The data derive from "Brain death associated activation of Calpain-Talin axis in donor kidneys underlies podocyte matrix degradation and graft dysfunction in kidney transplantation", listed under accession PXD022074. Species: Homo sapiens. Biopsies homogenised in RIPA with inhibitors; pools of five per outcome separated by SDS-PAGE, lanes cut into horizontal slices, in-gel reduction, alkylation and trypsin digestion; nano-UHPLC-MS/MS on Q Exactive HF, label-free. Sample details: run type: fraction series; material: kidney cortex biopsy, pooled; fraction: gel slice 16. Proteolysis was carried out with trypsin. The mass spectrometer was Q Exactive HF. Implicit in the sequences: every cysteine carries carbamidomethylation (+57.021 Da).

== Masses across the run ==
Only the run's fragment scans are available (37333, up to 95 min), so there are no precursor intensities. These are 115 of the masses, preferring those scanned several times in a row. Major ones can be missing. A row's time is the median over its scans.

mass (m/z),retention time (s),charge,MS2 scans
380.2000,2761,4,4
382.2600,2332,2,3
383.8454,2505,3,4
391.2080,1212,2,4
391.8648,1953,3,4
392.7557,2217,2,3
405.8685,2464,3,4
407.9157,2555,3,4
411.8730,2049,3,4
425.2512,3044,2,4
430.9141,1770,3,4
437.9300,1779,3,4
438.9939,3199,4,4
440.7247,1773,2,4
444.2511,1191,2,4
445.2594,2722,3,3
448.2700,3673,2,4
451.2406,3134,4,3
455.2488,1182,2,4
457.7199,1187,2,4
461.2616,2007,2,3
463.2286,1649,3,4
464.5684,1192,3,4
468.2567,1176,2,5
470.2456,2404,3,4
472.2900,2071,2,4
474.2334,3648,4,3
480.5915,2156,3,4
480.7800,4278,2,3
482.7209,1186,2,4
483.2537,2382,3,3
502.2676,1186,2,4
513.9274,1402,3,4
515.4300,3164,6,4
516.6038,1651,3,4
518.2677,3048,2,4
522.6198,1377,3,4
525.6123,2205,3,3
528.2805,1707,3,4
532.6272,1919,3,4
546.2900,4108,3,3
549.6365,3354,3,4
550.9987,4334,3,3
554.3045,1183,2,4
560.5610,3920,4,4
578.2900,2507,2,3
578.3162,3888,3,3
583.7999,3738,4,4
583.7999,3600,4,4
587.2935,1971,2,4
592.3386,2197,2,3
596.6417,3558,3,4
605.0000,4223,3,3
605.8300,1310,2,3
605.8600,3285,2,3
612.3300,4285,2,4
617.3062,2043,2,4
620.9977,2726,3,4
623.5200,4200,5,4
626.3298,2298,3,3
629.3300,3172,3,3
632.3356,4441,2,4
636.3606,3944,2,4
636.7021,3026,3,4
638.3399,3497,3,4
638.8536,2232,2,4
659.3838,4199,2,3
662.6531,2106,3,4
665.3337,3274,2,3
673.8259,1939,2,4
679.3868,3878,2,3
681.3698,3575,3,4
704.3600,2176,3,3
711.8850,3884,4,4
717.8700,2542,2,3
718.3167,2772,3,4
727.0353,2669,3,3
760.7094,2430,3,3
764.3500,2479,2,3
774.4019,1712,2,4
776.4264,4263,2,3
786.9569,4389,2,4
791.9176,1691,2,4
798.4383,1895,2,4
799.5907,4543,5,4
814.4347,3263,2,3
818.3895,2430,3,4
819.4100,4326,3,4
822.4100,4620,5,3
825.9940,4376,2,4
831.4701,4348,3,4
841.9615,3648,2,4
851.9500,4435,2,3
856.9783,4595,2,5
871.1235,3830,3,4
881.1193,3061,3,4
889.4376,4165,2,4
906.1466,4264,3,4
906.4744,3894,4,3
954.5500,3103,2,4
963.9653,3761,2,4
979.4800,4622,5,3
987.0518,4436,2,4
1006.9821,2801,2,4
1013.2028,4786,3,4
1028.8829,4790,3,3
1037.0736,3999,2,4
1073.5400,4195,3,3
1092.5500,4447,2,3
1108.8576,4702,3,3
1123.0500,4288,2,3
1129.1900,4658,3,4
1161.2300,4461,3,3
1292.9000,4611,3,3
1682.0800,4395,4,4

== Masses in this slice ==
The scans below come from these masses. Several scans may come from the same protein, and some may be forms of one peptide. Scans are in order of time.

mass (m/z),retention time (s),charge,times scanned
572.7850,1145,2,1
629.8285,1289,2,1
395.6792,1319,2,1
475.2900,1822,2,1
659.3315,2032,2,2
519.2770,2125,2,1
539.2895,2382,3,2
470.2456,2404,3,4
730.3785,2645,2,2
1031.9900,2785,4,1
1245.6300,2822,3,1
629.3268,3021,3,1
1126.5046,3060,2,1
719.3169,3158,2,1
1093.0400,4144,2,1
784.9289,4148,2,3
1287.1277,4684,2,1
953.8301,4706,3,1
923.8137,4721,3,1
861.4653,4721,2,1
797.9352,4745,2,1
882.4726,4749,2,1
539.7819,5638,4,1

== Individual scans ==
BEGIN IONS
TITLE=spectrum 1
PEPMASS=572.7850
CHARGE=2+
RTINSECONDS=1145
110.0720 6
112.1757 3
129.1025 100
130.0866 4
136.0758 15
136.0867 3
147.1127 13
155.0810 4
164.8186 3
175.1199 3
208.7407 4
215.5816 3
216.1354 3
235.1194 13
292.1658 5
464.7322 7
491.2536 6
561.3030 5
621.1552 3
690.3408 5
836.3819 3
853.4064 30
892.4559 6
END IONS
Interpretation: YKYEDKNGK
Confidence: 0.99
Protein: Aldo-keto reductase family 7 member A3 (AKR7A3, O95154)
What each peak is: 147.1127 y1 | 561.3030 y5 | 690.3408 y6 | 853.4064 y7 | 491.2536 y8^2 | 292.1658 b2 | 129.1025 y1-H2O | 130.0866 y1-NH3 | 836.3819 y7-NH3 | 136.0758 imm Y

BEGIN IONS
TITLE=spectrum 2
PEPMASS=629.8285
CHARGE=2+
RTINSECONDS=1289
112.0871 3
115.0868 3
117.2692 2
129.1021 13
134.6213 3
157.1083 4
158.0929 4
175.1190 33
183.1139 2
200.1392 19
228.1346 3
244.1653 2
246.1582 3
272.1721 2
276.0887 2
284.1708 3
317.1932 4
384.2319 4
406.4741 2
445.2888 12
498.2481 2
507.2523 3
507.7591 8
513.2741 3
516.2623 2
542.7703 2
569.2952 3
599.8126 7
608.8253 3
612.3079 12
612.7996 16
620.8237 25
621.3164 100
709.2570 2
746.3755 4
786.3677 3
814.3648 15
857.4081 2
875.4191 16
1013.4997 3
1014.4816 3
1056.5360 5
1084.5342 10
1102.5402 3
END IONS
Interpretation: NLREDGEKAAR
Confidence: 0.99
Protein: Guanine nucleotide-binding protein G(i) subunit alpha-2 (GNAI2, P04899) (or a close relative)
What each peak is: 175.1190 y1 | 246.1582 y2 | 317.1932 y3 | 445.2888 y4 | 746.3755 y7 | 875.4191 y8 | 516.2623 y9^2 | 228.1346 b2 | 384.2319 b3 | 513.2741 b4 | 814.3648 b7 | 1013.4997 b9 | 507.2523 b9^2 | 1084.5342 b10 | 542.7703 b10^2 | 157.1083 y1-H2O | 158.0929 y1-NH3 | 857.4081 y8-H2O | 1014.4816 y9-NH3 | 498.2481 b9-H2O^2 | 200.1392 a2 | 786.3677 a7 | 1056.5360 a10 | 620.8237 p-H2O^2 | 621.3164 p-NH3^2 | 112.0871 imm R-NH3

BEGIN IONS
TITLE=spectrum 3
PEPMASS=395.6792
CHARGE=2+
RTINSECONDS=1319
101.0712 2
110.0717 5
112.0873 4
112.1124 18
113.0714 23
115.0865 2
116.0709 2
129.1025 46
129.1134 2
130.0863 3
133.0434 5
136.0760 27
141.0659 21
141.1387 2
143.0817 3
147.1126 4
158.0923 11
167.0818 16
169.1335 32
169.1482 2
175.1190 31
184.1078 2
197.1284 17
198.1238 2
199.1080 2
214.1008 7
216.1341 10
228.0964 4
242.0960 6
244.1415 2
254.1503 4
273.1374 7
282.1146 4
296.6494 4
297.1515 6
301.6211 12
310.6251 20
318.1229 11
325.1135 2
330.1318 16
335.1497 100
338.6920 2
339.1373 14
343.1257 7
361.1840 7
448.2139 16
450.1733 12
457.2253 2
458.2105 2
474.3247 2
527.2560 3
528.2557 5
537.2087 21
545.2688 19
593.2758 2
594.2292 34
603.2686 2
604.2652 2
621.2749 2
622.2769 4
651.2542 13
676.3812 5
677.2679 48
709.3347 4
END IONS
Interpretation: (+26.02)-LGGSDCR
Confidence: 0.70
Protein: Aldo-keto reductase family 7 member A3 (AKR7A3, O95154), if the peptide is right
What each peak is: 175.1190 y1 | 335.1497 y2 | 450.1733 y3 | 537.2087 y4 | 594.2292 y5 | 651.2542 y6 | 197.1284 b2 | 254.1503 b3 | 158.0923 y1-NH3 | 318.1229 y2-NH3 | 112.1124 a1 | 169.1335 a2 | 112.0873 imm R-NH3 | 129.1134 imm R | 133.0434 imm C(cam)

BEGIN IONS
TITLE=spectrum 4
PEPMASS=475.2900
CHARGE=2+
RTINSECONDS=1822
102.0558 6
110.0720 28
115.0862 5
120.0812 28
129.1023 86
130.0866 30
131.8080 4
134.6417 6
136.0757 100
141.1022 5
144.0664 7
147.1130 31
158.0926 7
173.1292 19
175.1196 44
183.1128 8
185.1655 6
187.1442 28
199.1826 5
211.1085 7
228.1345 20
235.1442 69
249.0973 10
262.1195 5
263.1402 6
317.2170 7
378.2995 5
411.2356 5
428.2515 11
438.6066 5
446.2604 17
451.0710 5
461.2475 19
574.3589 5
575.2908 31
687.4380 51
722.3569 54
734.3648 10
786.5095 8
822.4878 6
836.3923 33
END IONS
Interpretation: YVLKEGLK
Confidence: 0.99
Protein: 1-acyl-sn-glycerol-3-phosphate acyltransferase epsilon (AGPAT5, Q9NUQ2)
What each peak is: 147.1130 y1 | 317.2170 y3 | 446.2604 y4 | 574.3589 y5 | 687.4380 y6 | 786.5095 y7 | 263.1402 b2 | 129.1023 y1-H2O | 130.0866 y1-NH3 | 428.2515 y4-H2O | 235.1442 a2 | 102.0558 imm E | 136.0757 imm Y

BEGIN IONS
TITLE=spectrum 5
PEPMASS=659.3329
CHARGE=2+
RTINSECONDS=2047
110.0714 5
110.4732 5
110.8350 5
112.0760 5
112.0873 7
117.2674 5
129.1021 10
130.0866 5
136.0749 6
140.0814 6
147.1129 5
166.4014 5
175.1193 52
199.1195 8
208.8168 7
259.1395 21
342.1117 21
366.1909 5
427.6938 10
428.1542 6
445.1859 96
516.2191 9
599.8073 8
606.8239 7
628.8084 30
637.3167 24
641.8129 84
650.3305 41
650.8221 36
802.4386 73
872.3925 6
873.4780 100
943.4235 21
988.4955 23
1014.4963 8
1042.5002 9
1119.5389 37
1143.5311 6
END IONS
Interpretation: (+42.01)-RMDAPTSAAVTR
Confidence: 0.90
Protein: Aldo-keto reductase family 7 member A3 (AKR7A3, O95154) (or a close relative)
What each peak is: 175.1193 y1 | 802.4386 y8 | 873.4780 y9 | 988.4955 y10 | 1119.5389 y11 | 199.1195 b1 | 445.1859 b3 | 516.2191 b4 | 872.3925 b8 | 943.4235 b9 | 1042.5002 b10 | 1143.5311 b11 | 259.1395 y2-NH3 | 428.1542 b3-NH3 | 427.6938 b8-H2O^2 | 1014.4963 a10 | 650.3305 p-H2O^2 | 650.8221 p-NH3^2 | 112.0873 imm R-NH3

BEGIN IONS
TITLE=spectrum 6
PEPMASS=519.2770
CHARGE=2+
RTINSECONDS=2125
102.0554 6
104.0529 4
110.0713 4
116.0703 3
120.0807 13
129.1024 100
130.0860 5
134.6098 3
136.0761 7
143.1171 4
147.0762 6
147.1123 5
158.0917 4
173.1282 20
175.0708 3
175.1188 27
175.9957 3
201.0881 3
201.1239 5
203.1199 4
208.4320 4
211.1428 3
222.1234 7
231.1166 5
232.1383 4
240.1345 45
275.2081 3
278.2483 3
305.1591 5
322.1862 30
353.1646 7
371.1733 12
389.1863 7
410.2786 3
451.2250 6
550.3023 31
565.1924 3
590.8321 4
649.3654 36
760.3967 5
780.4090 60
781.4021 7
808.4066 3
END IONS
Interpretation: EKMVVEFR
Confidence: 0.99
Protein: V-type proton ATPase subunit d 1 (ATP6V0D1, P61421)
What each peak is: 175.1188 y1 | 322.1862 y2 | 451.2250 y3 | 550.3023 y4 | 649.3654 y5 | 780.4090 y6 | 389.1863 b3 | 158.0917 y1-NH3 | 305.1591 y2-NH3 | 240.1345 b2-H2O | 371.1733 b3-H2O | 102.0554 a1 | 203.1199 internal-MV-CO | 231.1166 internal-MV | 104.0529 imm M | 120.0807 imm F

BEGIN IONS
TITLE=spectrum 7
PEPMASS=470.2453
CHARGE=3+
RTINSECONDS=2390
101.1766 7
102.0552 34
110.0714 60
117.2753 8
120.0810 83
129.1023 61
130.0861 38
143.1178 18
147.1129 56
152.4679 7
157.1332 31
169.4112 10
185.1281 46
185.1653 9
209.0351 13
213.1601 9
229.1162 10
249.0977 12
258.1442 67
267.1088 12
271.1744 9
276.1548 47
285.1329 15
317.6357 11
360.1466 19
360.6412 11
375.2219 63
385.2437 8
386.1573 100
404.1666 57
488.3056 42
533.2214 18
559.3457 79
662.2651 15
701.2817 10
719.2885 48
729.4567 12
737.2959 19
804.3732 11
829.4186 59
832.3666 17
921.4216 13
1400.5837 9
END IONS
Interpretation: EHHFEGIALVEK
Confidence: 0.99
Protein: Aldo-keto reductase family 7 member A3 (AKR7A3, O95154) (or a close relative)
What each peak is: 147.1129 y1 | 276.1548 y2 | 375.2219 y3 | 488.3056 y4 | 559.3457 y5 | 729.4567 y7 | 267.1088 b2 | 404.1666 b3 | 737.2959 b6 | 921.4216 b8 | 129.1023 y1-H2O | 130.0861 y1-NH3 | 258.1442 y2-H2O | 271.1744 y5-H2O^2 | 249.0977 b2-H2O | 386.1573 b3-H2O | 533.2214 b4-H2O | 662.2651 b5-H2O | 719.2885 b6-H2O | 360.1466 b6-H2O^2 | 832.3666 b7-H2O | 102.0552 a1 | 157.1332 internal-IA-CO | 185.1281 internal-IA | 185.1653 internal-LV-CO | 213.1601 internal-LV | 229.1162 internal-VE | 285.1329 internal-HF | 110.0714 imm H | 120.0810 imm F

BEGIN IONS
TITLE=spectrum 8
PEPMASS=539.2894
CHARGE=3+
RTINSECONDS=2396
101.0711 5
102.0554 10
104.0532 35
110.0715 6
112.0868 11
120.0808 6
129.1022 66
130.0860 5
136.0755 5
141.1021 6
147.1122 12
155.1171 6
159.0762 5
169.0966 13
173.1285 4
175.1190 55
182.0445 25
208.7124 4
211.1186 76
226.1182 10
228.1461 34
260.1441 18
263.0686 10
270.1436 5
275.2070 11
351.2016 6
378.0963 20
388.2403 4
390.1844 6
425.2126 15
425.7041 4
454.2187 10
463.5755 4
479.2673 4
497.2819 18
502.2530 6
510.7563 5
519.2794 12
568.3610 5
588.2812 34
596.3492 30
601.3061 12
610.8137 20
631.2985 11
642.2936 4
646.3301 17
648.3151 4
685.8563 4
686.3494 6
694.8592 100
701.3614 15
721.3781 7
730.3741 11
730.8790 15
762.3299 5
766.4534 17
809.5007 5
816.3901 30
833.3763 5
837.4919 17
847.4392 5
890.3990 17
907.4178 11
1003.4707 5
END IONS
Interpretation: ARPATVLGAMEMGRR
Confidence: 0.99
Protein: Aldo-keto reductase family 7 member A3 (AKR7A3, O95154) (or a close relative)
What each peak is: 175.1190 y1 | 388.2403 y3 | 519.2794 y4 | 260.1441 y4^2 | 648.3151 y5 | 390.1844 y6^2 | 425.7041 y7^2 | 907.4178 y8 | 454.2187 y8^2 | 510.7563 y9^2 | 610.8137 y11^2 | 646.3301 y12^2 | 694.8592 y13^2 | 463.5755 y13^3 | 228.1461 b2 | 497.2819 b5 | 596.3492 b6 | 766.4534 b8 | 837.4919 b9 | 721.3781 b14^2 | 502.2530 y4-NH3 | 631.2985 y5-NH3 | 762.3299 y6-NH3 | 833.3763 y7-NH3 | 890.3990 y8-NH3 | 1003.4707 y9-NH3 | 685.8563 y13-H2O^2 | 686.3494 y13-NH3^2 | 211.1186 b2-NH3 | 479.2673 b5-H2O | 809.5007 a9 | 141.1021 internal-PA-CO | 169.0966 internal-PA | 270.1436 internal-PAT | 102.0554 imm E | 104.0532 imm M | 112.0868 imm R-NH3

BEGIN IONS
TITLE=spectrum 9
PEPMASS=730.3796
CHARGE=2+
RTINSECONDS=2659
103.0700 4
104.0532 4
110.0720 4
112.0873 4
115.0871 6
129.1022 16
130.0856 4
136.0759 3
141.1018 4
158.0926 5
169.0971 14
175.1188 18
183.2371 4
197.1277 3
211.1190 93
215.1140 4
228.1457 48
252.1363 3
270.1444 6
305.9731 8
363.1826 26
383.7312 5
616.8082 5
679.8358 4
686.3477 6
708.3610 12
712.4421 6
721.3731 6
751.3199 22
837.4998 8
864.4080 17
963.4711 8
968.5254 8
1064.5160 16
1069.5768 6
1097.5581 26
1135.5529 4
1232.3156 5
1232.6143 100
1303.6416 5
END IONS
Compared with scan 8, this peptide measures about 156.10 Da lighter. Shared peaks include that scan's b2, b9 and y1. Moved by the same mass, divided by the ion's charge: that scan's y4 to 363.1826 (y3 here), y8 to 751.3199 (y7 here), y13^2 to 616.8082 (y12^2 here).
Interpretation: ARPATVLGAMEMGR
Confidence: 0.99
Protein: Aldo-keto reductase family 7 member A3 (AKR7A3, O95154) (or a close relative)
What each peak is: 175.1188 y1 | 363.1826 y3 | 751.3199 y7 | 864.4080 y8 | 963.4711 y9 | 1064.5160 y10 | 1135.5529 y11 | 1232.6143 y12 | 616.8082 y12^2 | 228.1457 b2 | 383.7312 b8^2 | 837.4998 b9 | 968.5254 b10 | 1097.5581 b11 | 158.0926 y1-NH3 | 215.1140 y2-NH3 | 686.3477 y13-NH3^2 | 211.1190 b2-NH3 | 1069.5768 a11 | 721.3731 p-H2O^2 | 141.1018 internal-PA-CO | 169.0971 internal-PA | 270.1444 internal-PAT | 104.0532 imm M | 112.0873 imm R-NH3

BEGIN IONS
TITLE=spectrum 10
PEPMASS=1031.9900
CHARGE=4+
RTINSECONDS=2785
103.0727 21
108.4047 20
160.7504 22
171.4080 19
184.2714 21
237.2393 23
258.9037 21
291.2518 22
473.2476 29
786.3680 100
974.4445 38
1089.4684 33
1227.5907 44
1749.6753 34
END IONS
Interpretation: EAENPEGEEKEAATLEVERPLPMEVEKN(+0.98)STPSEPGSGR via the M+1 peak
Confidence: 0.45
Competing matches: EAENPEGEEKEAATLEVERPLPMEVEKNSTPSEPGSGR via the M+2 peak (0.10)
The 1 Da shift has two readings: isotope or deamidation.
Protein: Hepatoma-derived growth factor (HDGF, P51858), if the peptide is right
What each peak is (first sequence): 473.2476 y5 | 786.3680 y8 | 974.4445 y10 | 1089.4684 y11 | 1227.5907 y34^3

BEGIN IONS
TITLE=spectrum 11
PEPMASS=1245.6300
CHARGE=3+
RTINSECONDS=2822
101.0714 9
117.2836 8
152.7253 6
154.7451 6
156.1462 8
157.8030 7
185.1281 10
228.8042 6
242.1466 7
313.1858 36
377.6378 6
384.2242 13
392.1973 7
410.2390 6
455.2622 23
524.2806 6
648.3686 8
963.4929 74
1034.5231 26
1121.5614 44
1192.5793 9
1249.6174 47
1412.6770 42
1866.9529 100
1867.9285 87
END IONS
Interpretation: YWKEHHFEGIALVEKALQAAYGASAPSMTSATLR via the M+1 peak
Confidence: 0.50
Competing matches: YWKEHHFEGIALVEKALQ(+0.98)AAYGASAPSMTSATLR (0.05)
The 1 Da shift has two readings: isotope or deamidation.
Protein: Aldo-keto reductase family 7 member A3 (AKR7A3, O95154), if the peptide is right
What each peak is (first sequence): 648.3686 y6 | 963.4929 y9 | 1034.5231 y10 | 1121.5614 y11 | 1192.5793 y12 | 1249.6174 y13 | 1412.6770 y14 | 1866.9529 y19 | 1867.9285 b15 | 185.1281 internal-IA | 313.1858 internal-ALQ | 384.2242 internal-ALQA | 101.0714 imm Q

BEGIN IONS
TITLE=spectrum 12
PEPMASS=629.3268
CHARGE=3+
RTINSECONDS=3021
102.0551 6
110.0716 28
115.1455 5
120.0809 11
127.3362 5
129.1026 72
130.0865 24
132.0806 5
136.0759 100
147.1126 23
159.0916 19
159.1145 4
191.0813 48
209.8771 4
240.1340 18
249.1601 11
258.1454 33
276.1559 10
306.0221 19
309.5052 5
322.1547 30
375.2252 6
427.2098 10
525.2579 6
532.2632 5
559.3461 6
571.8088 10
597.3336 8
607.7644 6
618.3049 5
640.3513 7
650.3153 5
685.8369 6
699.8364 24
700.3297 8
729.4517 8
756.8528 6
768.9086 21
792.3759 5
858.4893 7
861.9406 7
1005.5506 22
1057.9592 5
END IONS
Relative to scan 7, the neutral mass is about 477.24 Da heavier. The peaks in common include scan 7's y1, y2, y3, y5 and y7.
Interpretation: YWKEHHFEGIALVEK
Confidence: 0.99
Protein: Aldo-keto reductase family 7 member A3 (AKR7A3, O95154)
What each peak is: 147.1126 y1 | 276.1559 y2 | 375.2252 y3 | 559.3461 y5 | 729.4517 y7 | 858.4893 y8 | 1005.5506 y9 | 571.8088 y10^2 | 640.3513 y11^2 | 768.9086 y13^2 | 861.9406 y14^2 | 607.7644 b9^2 | 699.8364 b11^2 | 129.1026 y1-H2O | 130.0865 y1-NH3 | 258.1454 y2-H2O | 322.1547 a2 | 532.2632 internal-KEHH | 102.0551 imm E | 110.0716 imm H | 120.0809 imm F | 136.0759 imm Y | 159.0916 imm W

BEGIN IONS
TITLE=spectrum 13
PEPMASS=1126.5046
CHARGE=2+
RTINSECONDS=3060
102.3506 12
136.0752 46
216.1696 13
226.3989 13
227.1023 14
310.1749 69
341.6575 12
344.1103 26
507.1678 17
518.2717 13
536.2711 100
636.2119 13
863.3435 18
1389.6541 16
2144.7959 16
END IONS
Interpretation: (+42.01)-ADDYEQVKNVADYYPEYK
Confidence: 0.40
Protein: V-type proton ATPase subunit d 1 (ATP6V0D1, P61421), if the peptide is right
What each peak is: 310.1749 y2 | 536.2711 y4 | 1389.6541 y11 | 344.1103 b3 | 507.1678 b4 | 636.2119 b5 | 863.3435 b7 | 227.1023 internal-PE | 136.0752 imm Y

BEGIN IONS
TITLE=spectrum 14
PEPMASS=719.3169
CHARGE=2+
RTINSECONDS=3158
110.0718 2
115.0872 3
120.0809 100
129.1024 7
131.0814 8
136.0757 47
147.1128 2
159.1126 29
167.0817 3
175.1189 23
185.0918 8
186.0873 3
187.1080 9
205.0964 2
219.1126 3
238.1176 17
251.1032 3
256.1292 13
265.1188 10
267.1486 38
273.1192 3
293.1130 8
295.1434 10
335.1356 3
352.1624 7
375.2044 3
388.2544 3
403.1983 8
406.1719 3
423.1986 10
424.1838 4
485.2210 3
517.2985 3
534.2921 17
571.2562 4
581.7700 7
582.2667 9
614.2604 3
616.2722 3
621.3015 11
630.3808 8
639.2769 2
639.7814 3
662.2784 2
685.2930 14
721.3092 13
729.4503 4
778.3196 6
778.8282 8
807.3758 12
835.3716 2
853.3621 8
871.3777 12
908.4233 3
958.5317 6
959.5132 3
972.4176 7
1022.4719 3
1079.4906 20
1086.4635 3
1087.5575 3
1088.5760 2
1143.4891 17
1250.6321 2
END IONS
Interpretation: FFGNTWAEM(+15.99)YR
Confidence: 0.99
Protein: Aldo-keto reductase family 7 member A3 (AKR7A3, O95154)
What each peak is: 175.1189 y1 | 485.2210 y3 | 614.2604 y4 | 685.2930 y5 | 871.3777 y6 | 972.4176 y7 | 1086.4635 y8 | 1143.4891 y9 | 295.1434 b2 | 352.1624 b3 | 621.3015 y5-CH4SO | 807.3758 y6-CH4SO | 853.3621 y6-H2O | 908.4233 y7-CH4SO | 1022.4719 y8-CH4SO | 1079.4906 y9-CH4SO | 267.1486 a2 | 205.0964 internal-FG | 273.1192 internal-GNT | 120.0809 imm F | 136.0757 imm Y

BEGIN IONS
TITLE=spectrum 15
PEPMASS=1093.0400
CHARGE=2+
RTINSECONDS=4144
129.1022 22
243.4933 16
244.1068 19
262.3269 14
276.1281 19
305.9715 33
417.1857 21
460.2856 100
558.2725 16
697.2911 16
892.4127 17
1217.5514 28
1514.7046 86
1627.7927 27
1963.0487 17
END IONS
Interpretation: SNGWILPTVYQGMYN(+0.98)AITR
Confidence: 0.60
Protein: Aldo-keto reductase family 7 member A3 (AKR7A3, O95154), if the peptide is right
What each peak is: 460.2856 y4 | 1217.5514 y10 | 1514.7046 y13 | 1627.7927 y14 | 558.2725 b5 | 244.1068 internal-GW

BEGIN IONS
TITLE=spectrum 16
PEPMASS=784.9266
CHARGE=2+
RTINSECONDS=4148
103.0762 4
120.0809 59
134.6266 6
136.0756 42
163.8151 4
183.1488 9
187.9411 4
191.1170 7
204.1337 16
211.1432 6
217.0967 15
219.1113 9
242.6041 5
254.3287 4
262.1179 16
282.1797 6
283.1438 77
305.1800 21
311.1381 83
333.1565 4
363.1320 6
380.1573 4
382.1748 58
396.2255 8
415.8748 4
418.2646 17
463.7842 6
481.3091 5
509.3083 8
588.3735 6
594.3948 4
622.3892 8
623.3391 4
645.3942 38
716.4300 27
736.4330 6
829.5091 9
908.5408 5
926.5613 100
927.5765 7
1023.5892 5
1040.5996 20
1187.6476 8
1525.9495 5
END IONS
Interpretation: FYAFNPLAGGLLTGK
Confidence: 0.99
Protein: Aldo-keto reductase family 7 member A3 (AKR7A3, O95154)
What each peak is: 204.1337 y2 | 305.1800 y3 | 418.2646 y4 | 588.3735 y6 | 645.3942 y7 | 716.4300 y8 | 829.5091 y9 | 926.5613 y10 | 463.7842 y10^2 | 1040.5996 y11 | 311.1381 b2 | 382.1748 b3 | 908.5408 y10-H2O | 1023.5892 y11-NH3 | 283.1438 a2 | 183.1488 internal-PL-CO | 191.1170 internal-AF-CO | 211.1432 internal-PL | 219.1113 internal-AF | 262.1179 internal-FN | 282.1797 internal-PLA | 333.1565 internal-AFN | 396.2255 internal-NPLA | 509.3083 internal-PLAGGL | 120.0809 imm F | 136.0756 imm Y

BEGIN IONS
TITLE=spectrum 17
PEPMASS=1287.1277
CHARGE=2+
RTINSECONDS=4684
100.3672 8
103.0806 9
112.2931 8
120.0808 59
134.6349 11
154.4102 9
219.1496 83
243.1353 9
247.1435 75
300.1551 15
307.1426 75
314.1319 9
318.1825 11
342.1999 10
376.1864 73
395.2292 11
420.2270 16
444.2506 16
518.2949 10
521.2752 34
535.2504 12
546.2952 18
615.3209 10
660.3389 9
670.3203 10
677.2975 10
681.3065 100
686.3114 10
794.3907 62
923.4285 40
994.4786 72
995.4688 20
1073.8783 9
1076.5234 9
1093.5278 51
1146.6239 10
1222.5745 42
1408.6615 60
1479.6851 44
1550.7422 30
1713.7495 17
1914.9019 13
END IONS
Interpretation: FVELGLSNYAAWEVAEICTLCK
Confidence: 0.99
Protein: Aldo-keto reductase family 7 member A3 (AKR7A3, O95154) (or a close relative)
What each peak is: 307.1426 y2 | 420.2270 y3 | 521.2752 y4 | 681.3065 y5 | 794.3907 y6 | 923.4285 y7 | 994.4786 y8 | 1093.5278 y9 | 1222.5745 y10 | 1408.6615 y11 | 1479.6851 y12 | 1550.7422 y13 | 1914.9019 y16 | 247.1435 b2 | 376.1864 b3 | 546.2952 b5 | 1076.5234 b10-H2O | 219.1496 a2 | 518.2949 a5 | 243.1353 internal-EL | 300.1551 internal-ELG | 342.1999 internal-VEL | 120.0808 imm F

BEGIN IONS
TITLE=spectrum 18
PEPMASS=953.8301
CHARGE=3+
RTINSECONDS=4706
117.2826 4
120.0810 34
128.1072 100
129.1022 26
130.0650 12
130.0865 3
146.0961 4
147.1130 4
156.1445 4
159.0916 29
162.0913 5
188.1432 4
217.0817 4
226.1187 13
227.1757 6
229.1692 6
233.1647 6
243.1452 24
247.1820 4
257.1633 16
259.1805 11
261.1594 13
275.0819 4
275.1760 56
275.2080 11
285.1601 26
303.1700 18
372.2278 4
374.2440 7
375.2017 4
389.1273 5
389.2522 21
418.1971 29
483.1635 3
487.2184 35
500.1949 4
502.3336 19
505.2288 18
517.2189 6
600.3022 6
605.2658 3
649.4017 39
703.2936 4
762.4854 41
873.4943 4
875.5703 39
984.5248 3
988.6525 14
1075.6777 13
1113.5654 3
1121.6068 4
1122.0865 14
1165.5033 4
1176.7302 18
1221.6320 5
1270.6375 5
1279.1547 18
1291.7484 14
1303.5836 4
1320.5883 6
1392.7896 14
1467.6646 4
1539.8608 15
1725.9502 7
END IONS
Interpretation: (+42.01)-LFDSICNNKWFTDTSIILFLNKK
Confidence: 0.85
Protein: Guanine nucleotide-binding protein G(i) subunit alpha-2 (GNAI2, P04899) (or a close relative)
What each peak is: 147.1130 y1 | 275.2080 y2 | 389.2522 y3 | 502.3336 y4 | 649.4017 y5 | 762.4854 y6 | 875.5703 y7 | 988.6525 y8 | 1075.6777 y9 | 1176.7302 y10 | 1291.7484 y11 | 1392.7896 y12 | 1539.8608 y13 | 1725.9502 y14 | 1221.6320 y20^2 | 1279.1547 y21^2 | 303.1700 b2 | 418.1971 b3 | 505.2288 b4 | 1320.5883 b10 | 1467.6646 b11 | 129.1022 y1-H2O | 130.0865 y1-NH3 | 372.2278 y3-NH3 | 1270.6375 y21-NH3^2 | 285.1601 b2-H2O | 487.2184 b4-H2O | 600.3022 b5-H2O | 1303.5836 b10-NH3 | 128.1072 a1 | 275.1760 a2 | 217.0817 internal-TD | 227.1757 internal-II | 233.1647 internal-LF-CO | 243.1452 internal-NK | 261.1594 internal-LF | 275.0819 internal-CN | 374.2440 internal-ILF | 375.2017 internal-FLN | 517.2189 internal-CNNK | 120.0810 imm F | 159.0916 imm W

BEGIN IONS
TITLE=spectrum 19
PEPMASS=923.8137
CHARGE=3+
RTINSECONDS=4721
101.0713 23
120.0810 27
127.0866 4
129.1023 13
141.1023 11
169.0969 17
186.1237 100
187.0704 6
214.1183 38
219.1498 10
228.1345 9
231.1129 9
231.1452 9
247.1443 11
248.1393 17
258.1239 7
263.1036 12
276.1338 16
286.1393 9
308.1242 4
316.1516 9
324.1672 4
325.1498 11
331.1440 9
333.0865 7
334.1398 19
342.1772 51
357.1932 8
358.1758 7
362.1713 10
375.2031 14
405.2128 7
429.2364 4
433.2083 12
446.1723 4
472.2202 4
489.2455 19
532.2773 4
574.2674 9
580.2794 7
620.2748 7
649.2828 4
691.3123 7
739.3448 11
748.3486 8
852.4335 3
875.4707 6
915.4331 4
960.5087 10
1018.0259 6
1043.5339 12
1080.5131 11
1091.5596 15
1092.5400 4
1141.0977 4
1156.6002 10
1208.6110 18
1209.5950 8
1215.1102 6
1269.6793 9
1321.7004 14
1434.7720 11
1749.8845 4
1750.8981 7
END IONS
Interpretation: NVQFVFDAVTDVIIKNNLKDCGLF
Confidence: 0.99
Protein: Guanine nucleotide-binding protein G(i) subunit alpha-2 (GNAI2, P04899) (or a close relative)
What each peak is: 739.3448 y6 | 852.4335 y7 | 1080.5131 y9 | 1208.6110 y10 | 1321.7004 y11 | 1434.7720 y12 | 875.4707 y15^2 | 960.5087 y17^2 | 1018.0259 y18^2 | 1091.5596 y19^2 | 1141.0977 y20^2 | 214.1183 b2 | 342.1772 b3 | 489.2455 b4 | 324.1672 b3-H2O | 325.1498 b3-NH3 | 472.2202 b4-NH3 | 186.1237 a2 | 187.0704 internal-DA | 219.1498 internal-FV-CO | 228.1345 internal-VQ | 247.1443 internal-FV | 248.1393 internal-QF-CO | 263.1036 internal-FD | 276.1338 internal-QF | 286.1393 internal-DAV | 316.1516 internal-VTD | 331.1440 internal-CGL | 333.0865 internal-DCG | 334.1398 internal-FDA | 362.1713 internal-VFD | 375.2031 internal-VQF | 429.2364 internal-TDVI | 433.2083 internal-VFDA | 446.1723 internal-DCGL | 101.0713 imm Q | 120.0810 imm F

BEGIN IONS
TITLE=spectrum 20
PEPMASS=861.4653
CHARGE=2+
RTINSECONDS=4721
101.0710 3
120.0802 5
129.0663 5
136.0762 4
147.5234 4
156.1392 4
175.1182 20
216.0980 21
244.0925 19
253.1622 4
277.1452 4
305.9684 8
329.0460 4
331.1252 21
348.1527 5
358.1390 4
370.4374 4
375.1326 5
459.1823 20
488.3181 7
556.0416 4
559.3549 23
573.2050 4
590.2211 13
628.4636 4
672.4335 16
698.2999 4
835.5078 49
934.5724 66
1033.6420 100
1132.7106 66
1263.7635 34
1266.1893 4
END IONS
Interpretation: TNDQMVVVYLASLIR
Confidence: 0.99
Protein: 26S proteasome non-ATPase regulatory subunit 7 (PSMD7, P51665)
What each peak is: 175.1182 y1 | 488.3181 y4 | 559.3549 y5 | 672.4335 y6 | 835.5078 y7 | 934.5724 y8 | 1033.6420 y9 | 1132.7106 y10 | 1263.7635 y11 | 216.0980 b2 | 331.1252 b3 | 459.1823 b4 | 590.2211 b5 | 573.2050 b5-NH3 | 244.0925 internal-DQ | 358.1390 internal-NDQ | 375.1326 internal-DQM | 101.0710 imm Q | 136.0762 imm Y

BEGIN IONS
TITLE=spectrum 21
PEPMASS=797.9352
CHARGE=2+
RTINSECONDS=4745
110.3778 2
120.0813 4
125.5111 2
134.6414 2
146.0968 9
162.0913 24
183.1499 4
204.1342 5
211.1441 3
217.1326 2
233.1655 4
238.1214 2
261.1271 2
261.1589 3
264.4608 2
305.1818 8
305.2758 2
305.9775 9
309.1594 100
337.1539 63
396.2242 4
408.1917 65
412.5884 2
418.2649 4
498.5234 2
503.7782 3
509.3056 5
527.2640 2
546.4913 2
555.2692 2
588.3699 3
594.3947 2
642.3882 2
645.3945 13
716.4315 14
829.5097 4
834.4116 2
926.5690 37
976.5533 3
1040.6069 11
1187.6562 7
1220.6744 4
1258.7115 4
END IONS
Against scan 16, the neutral mass is about 26.02 Da heavier. Recurring here: scan 16's y3, y4, y6, y7, y8, y9, y10 and y11. Shifted by that mass: scan 16's b2 to 337.1539, b3 to 408.1917.
Interpretation: (+26.02)-FYAFNPLAGGLLTGK
Confidence: 0.90
Protein: Aldo-keto reductase family 7 member A3 (AKR7A3, O95154)
What each peak is: 204.1342 y2 | 305.1818 y3 | 418.2649 y4 | 588.3699 y6 | 645.3945 y7 | 716.4315 y8 | 829.5097 y9 | 926.5690 y10 | 1040.6069 y11 | 1258.7115 y13 | 337.1539 b2 | 408.1917 b3 | 146.0968 a1 | 309.1594 a2 | 183.1499 internal-PL-CO | 211.1441 internal-PL | 396.2242 internal-NPLA | 509.3056 internal-PLAGGL | 120.0813 imm F

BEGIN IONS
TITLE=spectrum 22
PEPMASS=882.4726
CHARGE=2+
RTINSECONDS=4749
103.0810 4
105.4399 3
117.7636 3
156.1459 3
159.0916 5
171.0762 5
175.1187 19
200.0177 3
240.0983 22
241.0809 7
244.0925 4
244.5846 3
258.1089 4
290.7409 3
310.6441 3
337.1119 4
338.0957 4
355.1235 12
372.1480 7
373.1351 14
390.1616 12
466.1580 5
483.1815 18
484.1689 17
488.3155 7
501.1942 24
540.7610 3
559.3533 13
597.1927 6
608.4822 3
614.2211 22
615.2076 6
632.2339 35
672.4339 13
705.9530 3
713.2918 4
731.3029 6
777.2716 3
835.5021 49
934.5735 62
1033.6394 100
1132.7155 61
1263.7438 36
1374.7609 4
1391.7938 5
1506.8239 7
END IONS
Interpretation: (+42.01)-TNDQMVVVYLASLIR
Confidence: 0.35
Protein: 26S proteasome non-ATPase regulatory subunit 7 (PSMD7, P51665), if the peptide is right
What each peak is: 175.1187 y1 | 488.3155 y4 | 559.3533 y5 | 672.4339 y6 | 835.5021 y7 | 934.5735 y8 | 1033.6394 y9 | 1132.7155 y10 | 1263.7438 y11 | 1391.7938 y12 | 1506.8239 y13 | 258.1089 b2 | 373.1351 b3 | 501.1942 b4 | 632.2339 b5 | 731.3029 b6 | 1374.7609 y12-NH3 | 240.0983 b2-H2O | 241.0809 b2-NH3 | 355.1235 b3-H2O | 483.1815 b4-H2O | 484.1689 b4-NH3 | 614.2211 b5-H2O | 615.2076 b5-NH3 | 713.2918 b6-H2O | 244.0925 internal-DQ

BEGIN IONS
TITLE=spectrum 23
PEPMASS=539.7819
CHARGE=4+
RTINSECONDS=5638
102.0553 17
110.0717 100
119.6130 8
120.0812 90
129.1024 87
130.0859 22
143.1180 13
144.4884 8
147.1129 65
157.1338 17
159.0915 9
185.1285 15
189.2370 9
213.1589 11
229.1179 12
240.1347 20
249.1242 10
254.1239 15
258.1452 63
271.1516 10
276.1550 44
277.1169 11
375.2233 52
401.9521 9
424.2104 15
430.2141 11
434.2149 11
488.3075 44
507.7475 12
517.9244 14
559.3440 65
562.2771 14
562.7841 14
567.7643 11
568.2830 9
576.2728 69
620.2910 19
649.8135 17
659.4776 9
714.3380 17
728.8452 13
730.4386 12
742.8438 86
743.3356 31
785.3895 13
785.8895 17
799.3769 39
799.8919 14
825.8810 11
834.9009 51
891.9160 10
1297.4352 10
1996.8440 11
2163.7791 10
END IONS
Compared with scan 12, this peptide measures about 270.14 Da heavier. The peaks in common include that scan's y1, y2, y3 and y5. Moved by the same mass, divided by the ion's charge: that scan's b9^2 to 742.8438 (b11^2 here), b11^2 to 834.9009 (b13^2 here).
Interpretation: NRYWKEHHFEGIALVEK
Confidence: 0.99
Protein: Aldo-keto reductase family 7 member A3 (AKR7A3, O95154)
What each peak is: 147.1129 y1 | 276.1550 y2 | 375.2233 y3 | 488.3075 y4 | 559.3440 y5 | 271.1516 b2 | 434.2149 b3 | 620.2910 b4 | 507.7475 b7^2 | 576.2728 b8^2 | 649.8135 b9^2 | 714.3380 b10^2 | 742.8438 b11^2 | 799.3769 b12^2 | 834.9009 b13^2 | 129.1024 y1-H2O | 130.0859 y1-NH3 | 258.1452 y2-H2O | 254.1239 b2-NH3 | 430.2141 b6-H2O^2 | 567.7643 b8-NH3^2 | 157.1338 internal-IA-CO | 185.1285 internal-IA | 213.1589 internal-LV | 229.1179 internal-VE | 249.1242 internal-FE-CO | 277.1169 internal-FE | 102.0553 imm E | 110.0717 imm H | 120.0812 imm F | 159.0915 imm W

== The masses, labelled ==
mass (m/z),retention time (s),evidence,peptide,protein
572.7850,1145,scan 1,YKYEDKNGK,AKR7A3
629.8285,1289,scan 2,NLREDGEKAAR,GNAI2 (or a close relative)
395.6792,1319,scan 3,(+26.02)-LGGSDCR (uncertain),"AKR7A3, if the peptide is right"
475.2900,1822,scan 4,YVLKEGLK,AGPAT5
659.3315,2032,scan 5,(+42.01)-RMDAPTSAAVTR,AKR7A3 (or a close relative)
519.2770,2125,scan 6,EKMVVEFR,ATP6V0D1
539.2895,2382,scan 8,ARPATVLGAMEMGRR,AKR7A3 (or a close relative)
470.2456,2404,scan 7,EHHFEGIALVEK,AKR7A3 (or a close relative)
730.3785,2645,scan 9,ARPATVLGAMEMGR,AKR7A3 (or a close relative)
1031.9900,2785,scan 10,EAENPEGEEKEAATLEVERPLPMEVEKN(+0.98)STPSEPGSGR via the M+1 peak (only a guess),"HDGF, if the peptide is right"
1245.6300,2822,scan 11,YWKEHHFEGIALVEKALQAAYGASAPSMTSATLR via the M+1 peak (uncertain),"AKR7A3, if the peptide is right"
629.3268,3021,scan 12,YWKEHHFEGIALVEK,AKR7A3
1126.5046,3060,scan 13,(+42.01)-ADDYEQVKNVADYYPEYK (only a guess),"ATP6V0D1, if the peptide is right"
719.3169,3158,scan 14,FFGNTWAEM(+15.99)YR,AKR7A3
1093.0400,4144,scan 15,SNGWILPTVYQGMYN(+0.98)AITR (uncertain),"AKR7A3, if the peptide is right"
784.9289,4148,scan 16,FYAFNPLAGGLLTGK,AKR7A3
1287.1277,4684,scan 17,FVELGLSNYAAWEVAEICTLCK,AKR7A3 (or a close relative)
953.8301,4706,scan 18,(+42.01)-LFDSICNNKWFTDTSIILFLNKK,GNAI2 (or a close relative)
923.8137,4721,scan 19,NVQFVFDAVTDVIIKNNLKDCGLF,GNAI2 (or a close relative)
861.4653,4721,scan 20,TNDQMVVVYLASLIR,PSMD7
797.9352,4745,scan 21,(+26.02)-FYAFNPLAGGLLTGK,AKR7A3
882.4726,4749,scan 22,(+42.01)-TNDQMVVVYLASLIR (only a guess),"PSMD7, if the peptide is right"
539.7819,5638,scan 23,NRYWKEHHFEGIALVEK,AKR7A3

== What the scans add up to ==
- Scans 1, 5, 7, 8, 9, 12, 14, 16, 17, 21 and 23: 10 peptides of Aldo-keto reductase family 7 member A3 (AKR7A3, O95154). These scans cover residues 8-33, 137-158, 194-217 and 223-250 of its 331 residues. 5 of the peptides could also come from a close relative. Scans 3, 11 and 15 may belong here too.
- Scans 2, 18 and 19: 3 peptides of Guanine nucleotide-binding protein G(i) subunit alpha-2 (GNAI2, P04899). These scans cover residues 22-32, 250-272 and 332-355 of its 355 residues. Each could also come from a close relative.